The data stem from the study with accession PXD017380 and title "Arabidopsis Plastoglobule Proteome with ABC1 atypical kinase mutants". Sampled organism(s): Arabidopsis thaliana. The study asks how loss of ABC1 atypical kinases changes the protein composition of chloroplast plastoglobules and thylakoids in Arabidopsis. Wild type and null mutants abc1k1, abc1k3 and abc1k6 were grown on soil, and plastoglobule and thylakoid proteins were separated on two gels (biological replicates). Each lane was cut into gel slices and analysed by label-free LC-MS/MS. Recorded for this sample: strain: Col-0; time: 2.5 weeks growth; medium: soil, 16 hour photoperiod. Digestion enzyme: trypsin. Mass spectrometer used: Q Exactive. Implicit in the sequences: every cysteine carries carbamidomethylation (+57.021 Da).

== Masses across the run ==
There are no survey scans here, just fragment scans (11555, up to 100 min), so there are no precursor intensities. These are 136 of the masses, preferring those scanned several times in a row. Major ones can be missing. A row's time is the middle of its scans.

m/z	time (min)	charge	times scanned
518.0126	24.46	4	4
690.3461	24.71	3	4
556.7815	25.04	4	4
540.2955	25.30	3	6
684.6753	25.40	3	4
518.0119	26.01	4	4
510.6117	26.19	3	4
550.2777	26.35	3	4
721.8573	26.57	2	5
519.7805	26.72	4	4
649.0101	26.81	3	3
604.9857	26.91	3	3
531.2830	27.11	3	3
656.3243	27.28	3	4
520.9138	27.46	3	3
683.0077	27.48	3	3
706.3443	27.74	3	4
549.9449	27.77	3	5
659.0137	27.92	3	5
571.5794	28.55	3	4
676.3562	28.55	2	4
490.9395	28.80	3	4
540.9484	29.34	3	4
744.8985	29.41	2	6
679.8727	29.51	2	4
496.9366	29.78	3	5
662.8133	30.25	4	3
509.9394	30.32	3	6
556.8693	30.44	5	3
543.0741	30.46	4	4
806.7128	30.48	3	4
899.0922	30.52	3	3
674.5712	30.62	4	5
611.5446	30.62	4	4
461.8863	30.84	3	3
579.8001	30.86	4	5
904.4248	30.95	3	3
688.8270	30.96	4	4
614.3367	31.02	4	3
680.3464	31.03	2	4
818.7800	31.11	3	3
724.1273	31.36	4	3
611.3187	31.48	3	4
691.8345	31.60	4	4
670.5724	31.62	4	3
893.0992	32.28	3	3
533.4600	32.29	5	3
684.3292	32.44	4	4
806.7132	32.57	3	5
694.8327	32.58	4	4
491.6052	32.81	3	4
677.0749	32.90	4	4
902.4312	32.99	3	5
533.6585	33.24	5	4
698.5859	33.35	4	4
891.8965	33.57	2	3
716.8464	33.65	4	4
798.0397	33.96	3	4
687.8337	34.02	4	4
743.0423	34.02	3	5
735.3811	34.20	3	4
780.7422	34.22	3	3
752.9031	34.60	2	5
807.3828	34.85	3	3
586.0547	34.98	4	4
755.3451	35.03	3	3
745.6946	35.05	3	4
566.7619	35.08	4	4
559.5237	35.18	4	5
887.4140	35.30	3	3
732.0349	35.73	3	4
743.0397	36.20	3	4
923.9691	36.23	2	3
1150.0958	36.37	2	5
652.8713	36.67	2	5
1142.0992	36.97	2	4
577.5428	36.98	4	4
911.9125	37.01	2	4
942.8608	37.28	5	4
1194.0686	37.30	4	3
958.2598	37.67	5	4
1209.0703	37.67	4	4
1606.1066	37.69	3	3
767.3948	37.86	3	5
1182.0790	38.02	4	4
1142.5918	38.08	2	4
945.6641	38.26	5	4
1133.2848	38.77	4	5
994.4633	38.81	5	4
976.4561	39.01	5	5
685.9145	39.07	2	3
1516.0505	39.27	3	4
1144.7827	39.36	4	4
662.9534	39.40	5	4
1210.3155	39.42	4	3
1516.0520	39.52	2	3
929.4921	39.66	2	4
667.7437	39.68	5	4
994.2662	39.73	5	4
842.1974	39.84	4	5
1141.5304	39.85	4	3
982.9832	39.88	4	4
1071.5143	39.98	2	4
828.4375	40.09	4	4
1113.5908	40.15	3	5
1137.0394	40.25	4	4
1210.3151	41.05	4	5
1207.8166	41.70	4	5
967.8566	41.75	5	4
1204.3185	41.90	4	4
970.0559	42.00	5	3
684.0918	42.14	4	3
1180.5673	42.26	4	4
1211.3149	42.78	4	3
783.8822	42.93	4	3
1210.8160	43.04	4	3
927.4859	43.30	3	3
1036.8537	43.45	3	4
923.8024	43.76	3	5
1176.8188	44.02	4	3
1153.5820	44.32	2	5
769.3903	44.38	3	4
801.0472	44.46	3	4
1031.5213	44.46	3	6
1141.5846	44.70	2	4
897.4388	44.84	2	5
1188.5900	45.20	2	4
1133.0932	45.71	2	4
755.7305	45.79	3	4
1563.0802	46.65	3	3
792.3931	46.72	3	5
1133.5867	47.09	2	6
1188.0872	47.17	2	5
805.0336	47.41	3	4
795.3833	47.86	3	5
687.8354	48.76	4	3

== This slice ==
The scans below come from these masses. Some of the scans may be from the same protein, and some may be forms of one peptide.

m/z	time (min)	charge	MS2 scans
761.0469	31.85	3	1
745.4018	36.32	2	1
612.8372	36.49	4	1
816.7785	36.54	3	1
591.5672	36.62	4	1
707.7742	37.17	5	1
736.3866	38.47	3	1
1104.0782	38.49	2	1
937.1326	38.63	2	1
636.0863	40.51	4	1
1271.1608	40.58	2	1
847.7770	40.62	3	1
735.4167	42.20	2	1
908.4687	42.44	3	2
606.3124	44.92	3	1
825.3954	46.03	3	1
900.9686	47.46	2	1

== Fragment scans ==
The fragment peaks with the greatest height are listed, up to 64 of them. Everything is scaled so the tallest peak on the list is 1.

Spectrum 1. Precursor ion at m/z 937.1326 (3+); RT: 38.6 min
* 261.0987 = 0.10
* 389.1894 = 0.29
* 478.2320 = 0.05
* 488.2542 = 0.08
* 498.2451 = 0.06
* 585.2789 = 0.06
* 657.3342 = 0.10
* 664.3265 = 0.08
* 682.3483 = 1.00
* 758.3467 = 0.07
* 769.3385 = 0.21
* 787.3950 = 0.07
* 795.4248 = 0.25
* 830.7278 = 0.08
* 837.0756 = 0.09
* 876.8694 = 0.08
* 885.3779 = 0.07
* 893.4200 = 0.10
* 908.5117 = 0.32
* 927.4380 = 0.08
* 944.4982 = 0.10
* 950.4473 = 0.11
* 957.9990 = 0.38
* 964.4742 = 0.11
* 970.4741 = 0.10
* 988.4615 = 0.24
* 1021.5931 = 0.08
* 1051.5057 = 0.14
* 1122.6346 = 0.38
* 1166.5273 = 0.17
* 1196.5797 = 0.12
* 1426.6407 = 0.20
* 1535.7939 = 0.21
Suggested sequence: MEELQRYTDSNNGFTLLIPSSYTK isolated at M+2
ID confidence: 0.85
Alternative assignments: none of these - 0.15
Assigned peaks: 585.2789 y5, 682.3483 y6, 795.4248 y7, 908.5117 y8, 1021.5931 y9, 1122.6346 y10, 950.4473 b7, 1051.5057 b8, 1166.5273 b9, 664.3265 y6-H2O, 885.3779 b15-NH3++

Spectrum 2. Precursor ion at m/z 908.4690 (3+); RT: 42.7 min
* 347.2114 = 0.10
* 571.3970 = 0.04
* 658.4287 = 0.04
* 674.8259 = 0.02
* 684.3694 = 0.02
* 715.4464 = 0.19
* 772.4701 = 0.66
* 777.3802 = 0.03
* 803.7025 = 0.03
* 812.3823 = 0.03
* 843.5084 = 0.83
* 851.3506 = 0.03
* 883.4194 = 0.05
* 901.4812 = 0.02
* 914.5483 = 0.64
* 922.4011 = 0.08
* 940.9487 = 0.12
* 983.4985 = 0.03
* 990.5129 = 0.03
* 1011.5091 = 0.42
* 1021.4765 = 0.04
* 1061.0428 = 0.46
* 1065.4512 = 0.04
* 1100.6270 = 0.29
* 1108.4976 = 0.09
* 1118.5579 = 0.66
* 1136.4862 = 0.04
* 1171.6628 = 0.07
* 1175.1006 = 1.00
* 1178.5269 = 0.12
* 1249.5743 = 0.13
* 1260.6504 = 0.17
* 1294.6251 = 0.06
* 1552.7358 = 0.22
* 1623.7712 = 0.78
Suggested sequence: GFGILDVGYRSEEEAWAAGGSGILLR
ID confidence: 0.99
Assigned peaks: 571.3970 y5, 658.4287 y6, 715.4464 y7, 772.4701 y8, 843.5084 y9, 914.5483 y10, 1100.6270 y11, 1171.6628 y12, 1011.5091 y19++, 1061.0428 y20++, 1118.5579 y21++, 1175.1006 y22++, 1552.7358 b14, 1623.7712 b15, 812.3823 b15++, 940.9487 b17++, 684.3694 b7-H2O

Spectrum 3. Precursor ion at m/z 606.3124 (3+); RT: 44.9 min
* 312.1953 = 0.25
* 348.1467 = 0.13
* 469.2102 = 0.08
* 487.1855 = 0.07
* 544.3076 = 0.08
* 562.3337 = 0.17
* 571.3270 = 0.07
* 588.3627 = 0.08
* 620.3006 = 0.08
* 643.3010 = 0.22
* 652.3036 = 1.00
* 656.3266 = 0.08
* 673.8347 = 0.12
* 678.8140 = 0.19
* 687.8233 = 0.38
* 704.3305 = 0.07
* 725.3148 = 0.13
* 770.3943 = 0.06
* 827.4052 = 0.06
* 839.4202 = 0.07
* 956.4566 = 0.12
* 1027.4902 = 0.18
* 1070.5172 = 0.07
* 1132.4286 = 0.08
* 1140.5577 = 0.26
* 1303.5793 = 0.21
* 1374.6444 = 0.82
Suggested sequence: M[Oxidation]SLEQVLHSFDALPLT
ID confidence: 0.60
Alternative assignments: none of these - 0.40
Assigned peaks: 704.3305 b6, 652.3036 b11++, 1374.6444 b12, 687.8233 b12++, 312.1953 y3-H2O, 643.3010 b11-H2O++, 678.8140 b12-H2O++

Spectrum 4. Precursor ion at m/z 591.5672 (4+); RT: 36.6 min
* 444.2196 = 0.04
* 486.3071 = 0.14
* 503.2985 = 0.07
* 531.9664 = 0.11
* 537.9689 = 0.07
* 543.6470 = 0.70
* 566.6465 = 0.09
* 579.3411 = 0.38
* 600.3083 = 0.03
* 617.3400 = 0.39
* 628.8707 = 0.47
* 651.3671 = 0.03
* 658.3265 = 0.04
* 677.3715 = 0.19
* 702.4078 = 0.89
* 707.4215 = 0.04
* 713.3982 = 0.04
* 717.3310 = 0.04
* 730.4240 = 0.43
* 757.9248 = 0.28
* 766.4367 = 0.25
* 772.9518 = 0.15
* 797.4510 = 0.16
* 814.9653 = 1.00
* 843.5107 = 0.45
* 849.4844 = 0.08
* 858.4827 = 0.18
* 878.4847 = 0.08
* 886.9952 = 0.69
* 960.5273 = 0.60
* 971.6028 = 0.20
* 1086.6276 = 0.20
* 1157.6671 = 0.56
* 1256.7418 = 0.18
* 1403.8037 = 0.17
Suggested sequence: SLDQFGSPQFVADKLINAEKR
ID confidence: 0.99
Assigned peaks: 503.2985 y4, 617.3400 y5, 730.4240 y6, 843.5107 y7, 971.6028 y8, 486.3071 y8++, 1086.6276 y9, 1157.6671 y10, 579.3411 y10++, 1256.7418 y11, 628.8707 y11++, 1403.8037 y12, 702.4078 y12++, 766.4367 y13++, 814.9653 y14++, 543.6470 y14+++, 858.4827 y15++, 886.9952 y16++, 960.5273 y17++, 444.2196 b4, 600.3083 y5-NH3, 713.3982 y6-NH3, 757.9248 y13-NH3++, 849.4844 y15-H2O++, 878.4847 y16-NH3++, 717.3310 b7-H2O, 658.3265 int PQFVAD

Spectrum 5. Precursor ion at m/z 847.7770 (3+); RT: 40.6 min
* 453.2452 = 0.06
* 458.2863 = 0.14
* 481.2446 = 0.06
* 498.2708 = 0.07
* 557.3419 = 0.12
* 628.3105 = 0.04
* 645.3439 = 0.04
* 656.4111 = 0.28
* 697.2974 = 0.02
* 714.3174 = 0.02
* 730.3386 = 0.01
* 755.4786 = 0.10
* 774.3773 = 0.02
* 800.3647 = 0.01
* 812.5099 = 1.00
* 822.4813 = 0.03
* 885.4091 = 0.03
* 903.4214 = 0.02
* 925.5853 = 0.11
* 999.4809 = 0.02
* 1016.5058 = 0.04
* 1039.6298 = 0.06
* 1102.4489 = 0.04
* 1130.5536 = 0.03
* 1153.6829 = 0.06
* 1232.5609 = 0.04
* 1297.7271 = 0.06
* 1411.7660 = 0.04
Suggested sequence: AGANALFEELNNGSNNIGVVVSPVR
ID confidence: 0.99
Assigned peaks: 557.3419 y5, 656.4111 y6, 755.4786 y7, 812.5099 y8, 925.5853 y9, 1039.6298 y10, 1153.6829 y11, 1297.7271 y13, 1411.7660 y14, 498.2708 b6, 645.3439 b7, 774.3773 b8, 903.4214 b9, 1016.5058 b10, 1130.5536 b11, 481.2446 b6-NH3, 628.3105 b7-NH3, 885.4091 b9-H2O, 999.4809 b10-NH3

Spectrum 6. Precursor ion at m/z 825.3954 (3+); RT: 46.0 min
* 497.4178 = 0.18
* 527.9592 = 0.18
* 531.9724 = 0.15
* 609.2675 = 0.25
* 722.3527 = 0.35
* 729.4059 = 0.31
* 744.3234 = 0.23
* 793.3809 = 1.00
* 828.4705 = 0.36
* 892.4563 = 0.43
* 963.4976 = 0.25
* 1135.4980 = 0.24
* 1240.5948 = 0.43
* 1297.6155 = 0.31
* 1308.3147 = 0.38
Suggested sequence: DVPESIAMDYIGGYAVALDM[Oxidation]TAR
ID confidence: 0.90
Assigned peaks: 609.2675 y5, 722.3527 y6, 793.3809 y7, 892.4563 y8, 963.4976 y9, 1240.5948 y12

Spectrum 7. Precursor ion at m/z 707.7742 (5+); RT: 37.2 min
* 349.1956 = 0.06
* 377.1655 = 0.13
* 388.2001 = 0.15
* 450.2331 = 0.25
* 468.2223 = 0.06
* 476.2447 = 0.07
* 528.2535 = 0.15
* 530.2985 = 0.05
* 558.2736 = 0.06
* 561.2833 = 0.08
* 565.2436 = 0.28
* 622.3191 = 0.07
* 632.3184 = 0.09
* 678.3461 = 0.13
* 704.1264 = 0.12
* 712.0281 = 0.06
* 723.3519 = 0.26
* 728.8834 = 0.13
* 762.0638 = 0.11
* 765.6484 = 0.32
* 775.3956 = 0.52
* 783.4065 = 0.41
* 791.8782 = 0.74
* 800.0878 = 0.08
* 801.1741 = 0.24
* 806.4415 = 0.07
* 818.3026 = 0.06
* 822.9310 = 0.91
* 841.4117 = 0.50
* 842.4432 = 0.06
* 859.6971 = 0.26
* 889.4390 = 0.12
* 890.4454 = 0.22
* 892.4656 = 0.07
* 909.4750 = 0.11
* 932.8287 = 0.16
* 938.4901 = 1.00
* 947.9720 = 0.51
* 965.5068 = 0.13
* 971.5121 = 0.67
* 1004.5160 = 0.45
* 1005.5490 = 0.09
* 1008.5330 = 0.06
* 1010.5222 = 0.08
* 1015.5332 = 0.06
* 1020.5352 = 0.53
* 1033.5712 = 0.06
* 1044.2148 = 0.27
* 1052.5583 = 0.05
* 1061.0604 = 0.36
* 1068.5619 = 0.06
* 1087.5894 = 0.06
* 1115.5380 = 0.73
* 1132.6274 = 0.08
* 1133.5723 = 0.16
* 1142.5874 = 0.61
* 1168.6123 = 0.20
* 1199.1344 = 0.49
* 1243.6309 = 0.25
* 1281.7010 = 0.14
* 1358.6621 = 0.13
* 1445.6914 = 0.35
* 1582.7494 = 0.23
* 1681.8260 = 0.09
Suggested sequence: VFSAAFVSSNKLYLLNVVHSDKPENPLDSSTR
ID confidence: 0.99
Assigned peaks: 450.2331 y4, 678.3461 y6, 775.3956 y7, 388.2001 y7++, 889.4390 y8, 1115.5380 y10, 558.2736 y10++, 1243.6309 y11, 622.3191 y11++, 1358.6621 y12, 1445.6914 y13, 723.3519 y13++, 1582.7494 y14, 791.8782 y14++, 528.2535 y14+++, 1681.8260 y15, 841.4117 y15++, 561.2833 y15+++, 947.9720 y17++, 632.3184 y17+++, 1004.5160 y18++, 1061.0604 y19++, 1142.5874 y20++, 762.0638 y20+++, 1199.1344 y21++, 842.4432 y22+++, 909.4750 y24+++, 938.4901 y25+++, 971.5121 y26+++, 1020.5352 y27+++, 1044.2148 y28+++, 476.2447 b5, 1133.5723 y20-H2O++, 468.2223 int HSDK

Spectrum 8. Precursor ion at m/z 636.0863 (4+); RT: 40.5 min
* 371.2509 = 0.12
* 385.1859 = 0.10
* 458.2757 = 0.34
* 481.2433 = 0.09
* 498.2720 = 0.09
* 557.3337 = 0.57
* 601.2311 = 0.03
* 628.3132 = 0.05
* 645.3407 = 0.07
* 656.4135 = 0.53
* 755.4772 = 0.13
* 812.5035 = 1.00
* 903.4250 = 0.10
Same neutral mass as scan 5, at another charge and at about the same time. The peaks in common include scan 5's b6, b7, b9, y6, y7 and y8.
Suggested sequence: AGANALFEELNNGSNNIGVVVSPVR
ID confidence: 0.90
Assigned peaks: 458.2757 y4, 656.4135 y6, 755.4772 y7, 812.5035 y8, 385.1859 b5, 498.2720 b6, 645.3407 b7, 903.4250 b9, 481.2433 b6-NH3, 628.3132 b7-NH3

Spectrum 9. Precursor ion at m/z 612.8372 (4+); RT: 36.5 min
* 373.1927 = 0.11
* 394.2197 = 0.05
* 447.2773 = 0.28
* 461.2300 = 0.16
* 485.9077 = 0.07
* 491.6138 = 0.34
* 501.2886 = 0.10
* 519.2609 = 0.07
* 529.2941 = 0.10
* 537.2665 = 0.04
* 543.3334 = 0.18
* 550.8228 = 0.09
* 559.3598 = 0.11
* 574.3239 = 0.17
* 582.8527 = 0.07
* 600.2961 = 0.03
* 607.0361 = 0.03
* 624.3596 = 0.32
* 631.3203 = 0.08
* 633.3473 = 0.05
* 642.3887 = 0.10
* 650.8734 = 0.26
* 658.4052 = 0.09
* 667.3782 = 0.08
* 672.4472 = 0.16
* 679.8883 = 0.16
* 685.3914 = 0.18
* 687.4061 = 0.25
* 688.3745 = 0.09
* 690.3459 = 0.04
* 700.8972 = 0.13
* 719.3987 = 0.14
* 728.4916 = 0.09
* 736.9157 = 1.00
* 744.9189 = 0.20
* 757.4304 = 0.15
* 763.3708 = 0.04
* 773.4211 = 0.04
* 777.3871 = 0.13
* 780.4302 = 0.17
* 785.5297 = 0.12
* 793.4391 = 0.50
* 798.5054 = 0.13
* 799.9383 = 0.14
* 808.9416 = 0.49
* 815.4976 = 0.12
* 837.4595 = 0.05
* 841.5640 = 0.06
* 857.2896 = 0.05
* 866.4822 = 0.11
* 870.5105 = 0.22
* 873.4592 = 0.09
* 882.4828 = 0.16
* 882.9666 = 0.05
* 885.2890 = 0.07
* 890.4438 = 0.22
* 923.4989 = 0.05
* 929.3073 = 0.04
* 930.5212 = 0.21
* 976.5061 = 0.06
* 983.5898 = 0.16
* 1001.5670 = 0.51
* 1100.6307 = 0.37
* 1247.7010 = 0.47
Suggested sequence: IKSLDQFGSPQFVADKLINAEK
ID confidence: 0.99
Assigned peaks: 461.2300 y4, 574.3239 y5, 687.4061 y6, 815.4976 y7, 930.5212 y8, 1001.5670 y9, 501.2886 y9++, 1100.6307 y10, 550.8228 y10++, 1247.7010 y11, 624.3596 y11++, 688.3745 y12++, 736.9157 y13++, 491.6138 y13+++, 780.4302 y14++, 808.9416 y15++, 882.4828 y16++, 685.3914 b6, 976.5061 b9, 799.9383 y15-H2O++, 873.4592 y16-H2O++, 667.3782 b6-H2O
Probably mixed in: RLPVVDADGKLIGILTR/3 at m/z 612.71, with 559.3598 y5, 672.4472 y6, 785.5297 y7, 866.4822 b8, 923.4989 b9

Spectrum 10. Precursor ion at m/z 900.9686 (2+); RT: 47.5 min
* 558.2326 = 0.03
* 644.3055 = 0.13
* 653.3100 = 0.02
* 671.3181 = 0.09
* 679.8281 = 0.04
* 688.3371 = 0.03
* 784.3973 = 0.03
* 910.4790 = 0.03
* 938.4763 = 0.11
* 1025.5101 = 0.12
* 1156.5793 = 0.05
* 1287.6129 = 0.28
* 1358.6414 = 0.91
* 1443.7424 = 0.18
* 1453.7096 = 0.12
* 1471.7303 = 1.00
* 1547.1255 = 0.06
Suggested sequence: MSLEQVLHSFDALPLT
ID confidence: 0.90
Assigned peaks: 688.3371 b6, 938.4763 b8, 1025.5101 b9, 1287.6129 b11, 644.3055 b11++, 1358.6414 b12, 679.8281 b12++, 1471.7303 b13, 671.3181 b6-NH3, 784.3973 b7-NH3, 1453.7096 b13-H2O, 910.4790 a8, 1443.7424 a13

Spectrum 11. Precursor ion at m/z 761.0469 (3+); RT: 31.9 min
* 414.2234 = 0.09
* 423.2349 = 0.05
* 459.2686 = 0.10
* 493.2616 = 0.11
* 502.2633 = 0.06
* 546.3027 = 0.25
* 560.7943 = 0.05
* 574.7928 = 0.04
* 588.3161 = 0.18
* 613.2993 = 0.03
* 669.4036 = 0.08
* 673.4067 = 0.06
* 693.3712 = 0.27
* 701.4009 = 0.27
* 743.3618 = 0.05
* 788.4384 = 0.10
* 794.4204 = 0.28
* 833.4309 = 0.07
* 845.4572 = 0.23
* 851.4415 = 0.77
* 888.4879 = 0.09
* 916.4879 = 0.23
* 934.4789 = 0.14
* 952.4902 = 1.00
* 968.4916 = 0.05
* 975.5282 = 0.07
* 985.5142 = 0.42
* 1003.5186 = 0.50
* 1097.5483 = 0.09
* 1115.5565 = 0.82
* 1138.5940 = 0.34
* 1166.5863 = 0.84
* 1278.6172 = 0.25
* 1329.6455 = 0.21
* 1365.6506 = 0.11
Suggested sequence: RTVSSGISGASYYTGTFSAVNR
ID confidence: 0.99
Assigned peaks: 459.2686 y4, 546.3027 y5, 693.3712 y6, 794.4204 y7, 851.4415 y8, 952.4902 y9, 1115.5565 y10, 1278.6172 y11, 1365.6506 y12, 588.3161 b6, 701.4009 b7, 788.4384 b8, 845.4572 b9, 423.2349 b9++, 916.4879 b10, 1003.5186 b11, 502.2633 b11++, 1166.5863 b12, 1329.6455 b13, 833.4309 y8-H2O, 934.4789 y9-H2O, 1097.5483 y10-H2O, 414.2234 b9-H2O++, 985.5142 b11-H2O, 493.2616 b11-H2O++, 574.7928 b12-H2O++, 673.4067 a7, 975.5282 a11, 1138.5940 a12

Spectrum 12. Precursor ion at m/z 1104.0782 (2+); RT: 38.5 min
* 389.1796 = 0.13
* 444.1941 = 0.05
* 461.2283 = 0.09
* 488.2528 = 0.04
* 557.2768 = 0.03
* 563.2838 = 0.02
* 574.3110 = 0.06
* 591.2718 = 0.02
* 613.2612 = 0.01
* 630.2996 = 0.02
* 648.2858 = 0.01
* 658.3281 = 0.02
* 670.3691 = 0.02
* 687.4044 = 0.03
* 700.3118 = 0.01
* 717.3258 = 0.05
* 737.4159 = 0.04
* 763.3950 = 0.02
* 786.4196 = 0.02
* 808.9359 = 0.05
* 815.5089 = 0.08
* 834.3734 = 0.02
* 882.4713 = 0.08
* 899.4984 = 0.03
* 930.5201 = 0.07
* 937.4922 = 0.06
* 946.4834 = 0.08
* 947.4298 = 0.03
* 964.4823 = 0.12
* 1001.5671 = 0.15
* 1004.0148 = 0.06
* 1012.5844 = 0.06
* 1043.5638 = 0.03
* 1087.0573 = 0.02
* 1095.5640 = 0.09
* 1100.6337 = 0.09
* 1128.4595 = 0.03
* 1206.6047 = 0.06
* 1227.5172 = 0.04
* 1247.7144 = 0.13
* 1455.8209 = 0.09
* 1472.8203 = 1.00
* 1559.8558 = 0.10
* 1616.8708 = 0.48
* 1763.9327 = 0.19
Compared with scan 4, the neutral mass is about 156.10 Da lighter. Moved by the same mass: that scan's y7 to 687.4044 (y6 here), y8 to 815.5089 (y7 here), y9 to 930.5201 (y8 here), y10 to 1001.5671 (y9 here), y11 to 1100.6337 (y10 here).
Suggested sequence: SLDQFGSPQFVADKLINAEK
ID confidence: 0.99
Assigned peaks: 461.2283 y4, 574.3110 y5, 687.4044 y6, 815.5089 y7, 930.5201 y8, 1001.5671 y9, 1100.6337 y10, 1247.7144 y11, 1472.8203 y13, 1559.8558 y14, 1616.8708 y15, 808.9359 y15++, 1763.9327 y16, 882.4713 y16++, 946.4834 y17++, 1004.0148 y18++, 591.2718 b5, 670.3691 y6-NH3, 937.4922 y17-H2O++, 630.2996 b6-H2O, 717.3258 b7-H2O, 563.2838 a5, 1095.5640 p-NH3++, 389.1796 int FGSP

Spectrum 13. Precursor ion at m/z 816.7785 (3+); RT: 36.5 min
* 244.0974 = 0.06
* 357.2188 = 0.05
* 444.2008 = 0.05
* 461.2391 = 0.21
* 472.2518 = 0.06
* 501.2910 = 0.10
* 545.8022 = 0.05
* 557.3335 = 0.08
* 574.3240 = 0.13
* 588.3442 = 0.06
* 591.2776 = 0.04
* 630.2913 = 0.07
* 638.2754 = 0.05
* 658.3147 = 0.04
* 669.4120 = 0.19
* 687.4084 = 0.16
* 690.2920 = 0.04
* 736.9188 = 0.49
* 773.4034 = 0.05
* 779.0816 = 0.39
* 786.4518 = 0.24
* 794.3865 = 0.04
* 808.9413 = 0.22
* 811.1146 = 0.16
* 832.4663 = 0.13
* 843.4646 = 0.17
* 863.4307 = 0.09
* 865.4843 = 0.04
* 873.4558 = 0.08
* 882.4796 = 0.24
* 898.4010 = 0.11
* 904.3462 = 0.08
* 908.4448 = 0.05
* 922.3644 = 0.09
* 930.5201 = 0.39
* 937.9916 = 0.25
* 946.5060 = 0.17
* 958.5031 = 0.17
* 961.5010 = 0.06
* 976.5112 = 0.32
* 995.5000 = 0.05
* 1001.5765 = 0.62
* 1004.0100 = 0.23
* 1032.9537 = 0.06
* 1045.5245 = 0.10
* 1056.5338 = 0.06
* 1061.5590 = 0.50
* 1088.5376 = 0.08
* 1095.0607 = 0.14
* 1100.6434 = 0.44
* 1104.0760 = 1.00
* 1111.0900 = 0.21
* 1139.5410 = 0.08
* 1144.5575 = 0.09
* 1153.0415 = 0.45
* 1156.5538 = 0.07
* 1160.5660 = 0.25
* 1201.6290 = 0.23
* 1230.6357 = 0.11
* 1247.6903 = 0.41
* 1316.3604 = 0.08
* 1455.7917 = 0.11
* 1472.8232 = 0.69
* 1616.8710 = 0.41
Same neutral mass as scan 9, at another charge and at about the same time. Shared peaks include that scan's y8, y9, y9++, y10, y11, y13++, y15++ and y16++.
Suggested sequence: IKSLDQFGSPQFVADKLINAEK
ID confidence: 0.99
Assigned peaks: 461.2391 y4, 574.3240 y5, 687.4084 y6, 930.5201 y8, 1001.5765 y9, 501.2910 y9++, 1100.6434 y10, 1247.6903 y11, 1472.8232 y13, 736.9188 y13++, 1616.8710 y15, 808.9413 y15++, 882.4796 y16++, 946.5060 y17++, 1004.0100 y18++, 1104.0760 y20++, 779.0816 y21+++, 557.3335 b5, 832.4663 b7, 976.5112 b9, 1201.6290 b11, 937.9916 b17++, 444.2008 y4-NH3, 1455.7917 y13-NH3, 873.4558 y16-H2O++, 995.5000 y18-NH3++, 1095.0607 y20-H2O++, 958.5031 b9-H2O, 1056.5338 b10-NH3, 811.1146 p-NH3+++, 357.2188 int DKL

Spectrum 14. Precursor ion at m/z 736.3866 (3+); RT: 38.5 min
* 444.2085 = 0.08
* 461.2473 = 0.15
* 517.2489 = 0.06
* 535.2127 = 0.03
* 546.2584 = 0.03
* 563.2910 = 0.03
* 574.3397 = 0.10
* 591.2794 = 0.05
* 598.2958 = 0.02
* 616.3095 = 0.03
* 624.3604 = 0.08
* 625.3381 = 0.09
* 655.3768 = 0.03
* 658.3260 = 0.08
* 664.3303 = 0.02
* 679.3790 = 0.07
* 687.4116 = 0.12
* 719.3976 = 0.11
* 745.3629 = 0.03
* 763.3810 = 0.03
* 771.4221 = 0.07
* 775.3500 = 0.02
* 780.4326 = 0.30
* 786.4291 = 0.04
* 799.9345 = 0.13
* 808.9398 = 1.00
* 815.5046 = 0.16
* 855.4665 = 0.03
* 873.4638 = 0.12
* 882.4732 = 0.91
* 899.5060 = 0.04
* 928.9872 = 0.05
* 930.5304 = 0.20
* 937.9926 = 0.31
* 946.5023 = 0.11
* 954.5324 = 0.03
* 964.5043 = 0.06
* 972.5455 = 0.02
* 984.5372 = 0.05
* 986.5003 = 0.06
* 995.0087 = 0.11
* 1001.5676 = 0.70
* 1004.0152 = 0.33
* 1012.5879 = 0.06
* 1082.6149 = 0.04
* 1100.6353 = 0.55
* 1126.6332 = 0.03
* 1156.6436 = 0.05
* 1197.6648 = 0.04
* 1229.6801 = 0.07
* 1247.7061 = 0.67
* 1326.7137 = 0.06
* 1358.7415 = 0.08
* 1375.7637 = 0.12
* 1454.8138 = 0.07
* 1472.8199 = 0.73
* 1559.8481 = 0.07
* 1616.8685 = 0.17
Same neutral mass as scan 12, in a different charge state and at about the same time. The peaks in common include scan 12's y11, y13, y14, y15, y15++, y16++, y17++ and y18++.
Suggested sequence: SLDQFGSPQFVADKLINAEK
ID confidence: 0.99
Assigned peaks: 687.4116 y6, 815.5046 y7, 930.5304 y8, 1001.5676 y9, 1100.6353 y10, 1247.7061 y11, 624.3604 y11++, 1375.7637 y12, 1472.8199 y13, 1559.8481 y14, 780.4326 y14++, 1616.8685 y15, 808.9398 y15++, 882.4732 y16++, 946.5023 y17++, 1004.0152 y18++, 444.2085 b4, 591.2794 b5, 984.5372 y9-NH3, 1358.7415 y12-NH3, 679.3790 y12-H2O++, 1454.8138 y13-H2O, 771.4221 y14-H2O++, 799.9345 y15-H2O++, 873.4638 y16-H2O++, 937.9926 y17-NH3++, 995.0087 y18-H2O++, 658.3260 int PQFVAD

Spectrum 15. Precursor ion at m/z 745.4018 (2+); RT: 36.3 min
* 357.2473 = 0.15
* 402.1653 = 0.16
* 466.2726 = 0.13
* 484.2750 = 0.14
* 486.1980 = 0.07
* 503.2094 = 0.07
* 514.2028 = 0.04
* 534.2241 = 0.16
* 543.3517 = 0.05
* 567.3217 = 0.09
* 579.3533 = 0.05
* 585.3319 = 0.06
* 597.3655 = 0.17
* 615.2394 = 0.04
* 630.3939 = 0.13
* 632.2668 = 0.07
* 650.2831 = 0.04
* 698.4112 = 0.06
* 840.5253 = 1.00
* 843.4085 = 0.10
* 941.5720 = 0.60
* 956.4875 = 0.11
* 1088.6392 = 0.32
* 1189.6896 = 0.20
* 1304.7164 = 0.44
Suggested sequence: GQDTFTPISSVLPK
ID confidence: 0.99
Assigned peaks: 357.2473 y3, 543.3517 y5, 630.3939 y6, 840.5253 y8, 941.5720 y9, 1088.6392 y10, 1189.6896 y11, 1304.7164 y12, 402.1653 b4, 650.2831 b6, 632.2668 b6-H2O, 597.3655 int PISSVL

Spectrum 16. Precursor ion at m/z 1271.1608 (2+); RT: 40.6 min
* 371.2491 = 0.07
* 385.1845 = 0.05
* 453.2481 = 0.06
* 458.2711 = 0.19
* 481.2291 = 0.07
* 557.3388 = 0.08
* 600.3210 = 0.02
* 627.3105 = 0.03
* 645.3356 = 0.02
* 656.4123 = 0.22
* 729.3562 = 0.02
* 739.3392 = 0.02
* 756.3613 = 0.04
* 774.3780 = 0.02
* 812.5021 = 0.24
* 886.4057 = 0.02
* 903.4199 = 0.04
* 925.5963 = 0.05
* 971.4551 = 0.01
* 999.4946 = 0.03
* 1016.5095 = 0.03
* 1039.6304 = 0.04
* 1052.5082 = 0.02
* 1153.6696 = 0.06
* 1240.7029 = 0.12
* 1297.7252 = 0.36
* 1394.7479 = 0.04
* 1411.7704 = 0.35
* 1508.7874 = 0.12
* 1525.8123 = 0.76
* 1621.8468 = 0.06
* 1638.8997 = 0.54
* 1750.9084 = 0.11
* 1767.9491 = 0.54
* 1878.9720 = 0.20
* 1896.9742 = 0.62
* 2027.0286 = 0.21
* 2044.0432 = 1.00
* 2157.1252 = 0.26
Same neutral mass as scan 5, in a different charge state and at about the same time. Shared peaks include scan 5's y5, y6, y8, y9, y10, y11, y13 and y14.
Suggested sequence: AGANALFEELNNGSNNIGVVVSPVR
ID confidence: 0.99
Assigned peaks: 458.2711 y4, 557.3388 y5, 656.4123 y6, 812.5021 y8, 925.5963 y9, 1039.6304 y10, 1153.6696 y11, 1240.7029 y12, 1297.7252 y13, 1411.7704 y14, 1525.8123 y15, 1638.8997 y16, 1767.9491 y17, 1896.9742 y18, 2044.0432 y19, 2157.1252 y20, 385.1845 b5, 645.3356 b7, 774.3780 b8, 903.4199 b9, 1016.5095 b10, 1394.7479 y14-NH3, 1508.7874 y15-NH3, 1621.8468 y16-NH3, 1750.9084 y17-NH3, 1878.9720 y18-H2O, 2027.0286 y19-NH3, 756.3613 b8-H2O, 886.4057 b9-NH3, 999.4946 b10-NH3

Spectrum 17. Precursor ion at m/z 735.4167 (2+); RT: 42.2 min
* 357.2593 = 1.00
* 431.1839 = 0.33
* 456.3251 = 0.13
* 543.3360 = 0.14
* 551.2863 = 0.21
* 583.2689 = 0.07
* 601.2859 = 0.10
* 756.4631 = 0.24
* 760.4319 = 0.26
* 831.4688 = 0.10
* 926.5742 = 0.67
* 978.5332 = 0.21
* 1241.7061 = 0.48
Suggested sequence: DLSDLGINVSVPKL
ID confidence: 0.90
Assigned peaks: 456.3251 y4, 756.4631 y7, 926.5742 y9, 1241.7061 y12, 431.1839 b4, 601.2859 b6, 583.2689 b6-H2O

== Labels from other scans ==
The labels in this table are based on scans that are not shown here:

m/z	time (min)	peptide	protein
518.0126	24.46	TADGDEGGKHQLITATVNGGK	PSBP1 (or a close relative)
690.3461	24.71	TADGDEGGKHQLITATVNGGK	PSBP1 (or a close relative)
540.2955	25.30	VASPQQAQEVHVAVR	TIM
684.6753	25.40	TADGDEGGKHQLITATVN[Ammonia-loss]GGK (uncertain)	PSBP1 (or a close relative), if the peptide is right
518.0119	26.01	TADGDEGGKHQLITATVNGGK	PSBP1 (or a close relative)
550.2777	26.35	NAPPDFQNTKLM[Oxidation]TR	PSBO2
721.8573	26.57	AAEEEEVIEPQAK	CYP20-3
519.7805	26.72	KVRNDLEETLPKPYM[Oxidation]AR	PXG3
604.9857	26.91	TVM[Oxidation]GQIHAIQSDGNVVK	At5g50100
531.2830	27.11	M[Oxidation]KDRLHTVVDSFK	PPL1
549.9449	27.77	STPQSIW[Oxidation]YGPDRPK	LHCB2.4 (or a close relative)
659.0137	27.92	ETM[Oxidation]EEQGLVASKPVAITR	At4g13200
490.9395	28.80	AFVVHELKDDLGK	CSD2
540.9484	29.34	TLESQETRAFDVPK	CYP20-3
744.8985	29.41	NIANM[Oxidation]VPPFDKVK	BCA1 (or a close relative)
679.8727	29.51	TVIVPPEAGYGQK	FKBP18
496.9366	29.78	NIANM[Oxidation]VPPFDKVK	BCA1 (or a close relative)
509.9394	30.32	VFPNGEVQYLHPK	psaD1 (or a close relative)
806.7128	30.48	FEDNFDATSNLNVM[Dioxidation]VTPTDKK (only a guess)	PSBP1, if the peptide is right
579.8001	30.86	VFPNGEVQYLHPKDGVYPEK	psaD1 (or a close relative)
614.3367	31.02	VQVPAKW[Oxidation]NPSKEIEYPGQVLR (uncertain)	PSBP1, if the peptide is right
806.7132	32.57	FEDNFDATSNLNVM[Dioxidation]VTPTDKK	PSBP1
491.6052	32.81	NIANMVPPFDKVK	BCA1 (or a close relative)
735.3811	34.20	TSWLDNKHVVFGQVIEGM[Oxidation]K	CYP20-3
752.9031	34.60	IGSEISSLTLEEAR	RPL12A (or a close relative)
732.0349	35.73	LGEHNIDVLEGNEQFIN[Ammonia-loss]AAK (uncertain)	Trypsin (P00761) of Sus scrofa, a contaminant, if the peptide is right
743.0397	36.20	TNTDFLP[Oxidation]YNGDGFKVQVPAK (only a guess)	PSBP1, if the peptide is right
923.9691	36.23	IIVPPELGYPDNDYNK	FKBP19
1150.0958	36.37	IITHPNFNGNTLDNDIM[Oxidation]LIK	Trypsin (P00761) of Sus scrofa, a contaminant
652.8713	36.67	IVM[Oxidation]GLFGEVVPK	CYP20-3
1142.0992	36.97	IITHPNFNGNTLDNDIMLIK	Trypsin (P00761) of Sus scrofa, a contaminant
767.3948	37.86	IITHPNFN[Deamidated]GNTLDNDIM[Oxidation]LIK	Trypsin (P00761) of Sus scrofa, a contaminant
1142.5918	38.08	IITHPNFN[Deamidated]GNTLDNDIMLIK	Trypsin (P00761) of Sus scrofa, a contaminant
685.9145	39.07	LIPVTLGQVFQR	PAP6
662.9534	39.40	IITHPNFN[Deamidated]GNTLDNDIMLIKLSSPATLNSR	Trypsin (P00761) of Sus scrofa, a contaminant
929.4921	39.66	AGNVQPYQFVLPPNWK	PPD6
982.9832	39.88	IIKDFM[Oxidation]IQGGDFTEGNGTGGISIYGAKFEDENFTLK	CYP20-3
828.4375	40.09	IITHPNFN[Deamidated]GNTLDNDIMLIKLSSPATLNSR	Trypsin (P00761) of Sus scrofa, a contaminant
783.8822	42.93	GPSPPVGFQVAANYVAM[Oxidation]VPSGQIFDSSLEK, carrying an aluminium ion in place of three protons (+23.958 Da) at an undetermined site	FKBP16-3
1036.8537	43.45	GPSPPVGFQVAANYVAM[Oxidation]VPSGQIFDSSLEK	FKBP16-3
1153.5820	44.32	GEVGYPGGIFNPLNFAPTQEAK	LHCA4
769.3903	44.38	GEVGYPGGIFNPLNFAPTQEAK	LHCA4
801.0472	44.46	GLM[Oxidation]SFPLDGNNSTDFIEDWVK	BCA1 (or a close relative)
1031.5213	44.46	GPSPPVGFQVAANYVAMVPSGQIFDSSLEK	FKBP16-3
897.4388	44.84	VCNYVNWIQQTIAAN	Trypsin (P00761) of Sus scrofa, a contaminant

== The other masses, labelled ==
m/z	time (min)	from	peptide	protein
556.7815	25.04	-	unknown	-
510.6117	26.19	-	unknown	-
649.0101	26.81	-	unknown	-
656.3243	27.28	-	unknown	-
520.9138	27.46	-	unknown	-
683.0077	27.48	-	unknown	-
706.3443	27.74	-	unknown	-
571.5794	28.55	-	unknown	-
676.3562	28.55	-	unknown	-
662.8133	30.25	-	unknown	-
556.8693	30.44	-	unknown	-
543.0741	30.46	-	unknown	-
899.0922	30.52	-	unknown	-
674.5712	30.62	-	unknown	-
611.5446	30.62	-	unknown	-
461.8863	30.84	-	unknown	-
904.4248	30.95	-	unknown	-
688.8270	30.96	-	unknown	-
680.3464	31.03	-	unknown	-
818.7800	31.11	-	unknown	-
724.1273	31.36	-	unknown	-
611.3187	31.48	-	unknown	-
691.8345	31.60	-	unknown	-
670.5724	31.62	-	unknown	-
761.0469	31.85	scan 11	RTVSSGISGASYYTGTFSAVNR	HCF136
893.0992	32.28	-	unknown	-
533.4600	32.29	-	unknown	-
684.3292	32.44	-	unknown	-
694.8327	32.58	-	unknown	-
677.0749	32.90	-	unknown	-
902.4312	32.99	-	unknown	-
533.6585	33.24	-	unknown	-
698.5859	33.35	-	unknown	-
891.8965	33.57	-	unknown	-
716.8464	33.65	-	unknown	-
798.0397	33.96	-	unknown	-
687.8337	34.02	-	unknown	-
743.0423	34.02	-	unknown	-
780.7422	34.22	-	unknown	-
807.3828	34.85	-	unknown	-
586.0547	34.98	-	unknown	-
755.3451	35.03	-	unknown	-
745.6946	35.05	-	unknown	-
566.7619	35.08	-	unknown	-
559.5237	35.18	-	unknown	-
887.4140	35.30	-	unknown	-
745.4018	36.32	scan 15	GQDTFTPISSVLPK	FAHD1 (or a close relative)
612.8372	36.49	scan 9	IKSLDQFGSPQFVADKLINAEK	PPD2
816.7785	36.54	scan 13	IKSLDQFGSPQFVADKLINAEK	PPD2
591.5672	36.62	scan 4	SLDQFGSPQFVADKLINAEKR	PPD2
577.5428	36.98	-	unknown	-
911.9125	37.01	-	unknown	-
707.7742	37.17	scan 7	VFSAAFVSSNKLYLLNVVHSDKPENPLDSSTR	PPD2
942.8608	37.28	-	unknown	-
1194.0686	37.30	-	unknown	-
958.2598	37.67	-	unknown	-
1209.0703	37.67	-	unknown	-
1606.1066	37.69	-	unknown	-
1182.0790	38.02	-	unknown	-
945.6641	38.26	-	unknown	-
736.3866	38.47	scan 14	SLDQFGSPQFVADKLINAEK	PPD2
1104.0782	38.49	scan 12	SLDQFGSPQFVADKLINAEK	PPD2
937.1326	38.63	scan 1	MEELQRYTDSNNGFTLLIPSSYTK isolated at M+2	PPD2
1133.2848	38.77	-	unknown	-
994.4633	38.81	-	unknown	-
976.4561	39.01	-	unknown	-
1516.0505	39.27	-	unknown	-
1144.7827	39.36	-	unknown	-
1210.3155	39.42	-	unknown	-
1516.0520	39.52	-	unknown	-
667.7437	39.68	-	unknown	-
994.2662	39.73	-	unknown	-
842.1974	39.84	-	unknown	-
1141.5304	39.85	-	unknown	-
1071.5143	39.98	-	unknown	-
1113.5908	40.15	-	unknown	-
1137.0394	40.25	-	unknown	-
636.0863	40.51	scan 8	AGANALFEELNNGSNNIGVVVSPVR	PPD2
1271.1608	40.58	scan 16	AGANALFEELNNGSNNIGVVVSPVR	PPD2
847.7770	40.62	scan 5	AGANALFEELNNGSNNIGVVVSPVR	PPD2
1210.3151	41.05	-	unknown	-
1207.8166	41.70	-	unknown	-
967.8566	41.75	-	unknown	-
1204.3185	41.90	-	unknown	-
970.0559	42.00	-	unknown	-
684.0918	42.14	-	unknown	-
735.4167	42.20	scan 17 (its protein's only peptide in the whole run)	DLSDLGINVSVPKL	FHY1 (rests on one peptide)
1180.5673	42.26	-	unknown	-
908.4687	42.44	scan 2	GFGILDVGYRSEEEAWAAGGSGILLR	HCF136
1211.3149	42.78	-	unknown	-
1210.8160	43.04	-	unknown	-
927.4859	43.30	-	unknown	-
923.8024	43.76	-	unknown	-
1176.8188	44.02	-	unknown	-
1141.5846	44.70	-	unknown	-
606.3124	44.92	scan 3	M[Oxidation]SLEQVLHSFDALPLT (uncertain)	PPD2, if the peptide is right
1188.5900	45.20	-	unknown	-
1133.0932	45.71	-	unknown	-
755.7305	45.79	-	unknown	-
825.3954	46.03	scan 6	DVPESIAMDYIGGYAVALDM[Oxidation]TAR	FAHD1
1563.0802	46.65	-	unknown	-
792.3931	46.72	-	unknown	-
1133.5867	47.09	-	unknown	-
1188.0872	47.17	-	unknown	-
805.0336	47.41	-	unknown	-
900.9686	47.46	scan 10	MSLEQVLHSFDALPLT	PPD2
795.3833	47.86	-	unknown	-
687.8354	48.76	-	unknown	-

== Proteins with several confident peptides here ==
- Scans 1, 4, 5, 7, 8, 9, 10, 12, 13, 14 and 16: 7 peptides of PsbP domain-containing protein 2, chloroplastic (PPD2, Q8VY52). These scans cover residues 72-95, 99-146 and 185-232 of its 232 residues. Scan 3 may belong here too.
- Scans 2 and 11: 2 peptides of Photosystem II stability/assembly factor HCF136, chloroplastic (HCF136, O82660). These scans cover residues 233-254 and 332-357 of its 403 residues.
- Scans 6 and 15: 2 peptides of Oxaloacetate tautomerase FAHD1, mitochondrial (FAHD1, Q93ZE5). These scans cover residues 80-102 and 120-133 of its 223 residues. 1 of the peptides could also come from a close relative.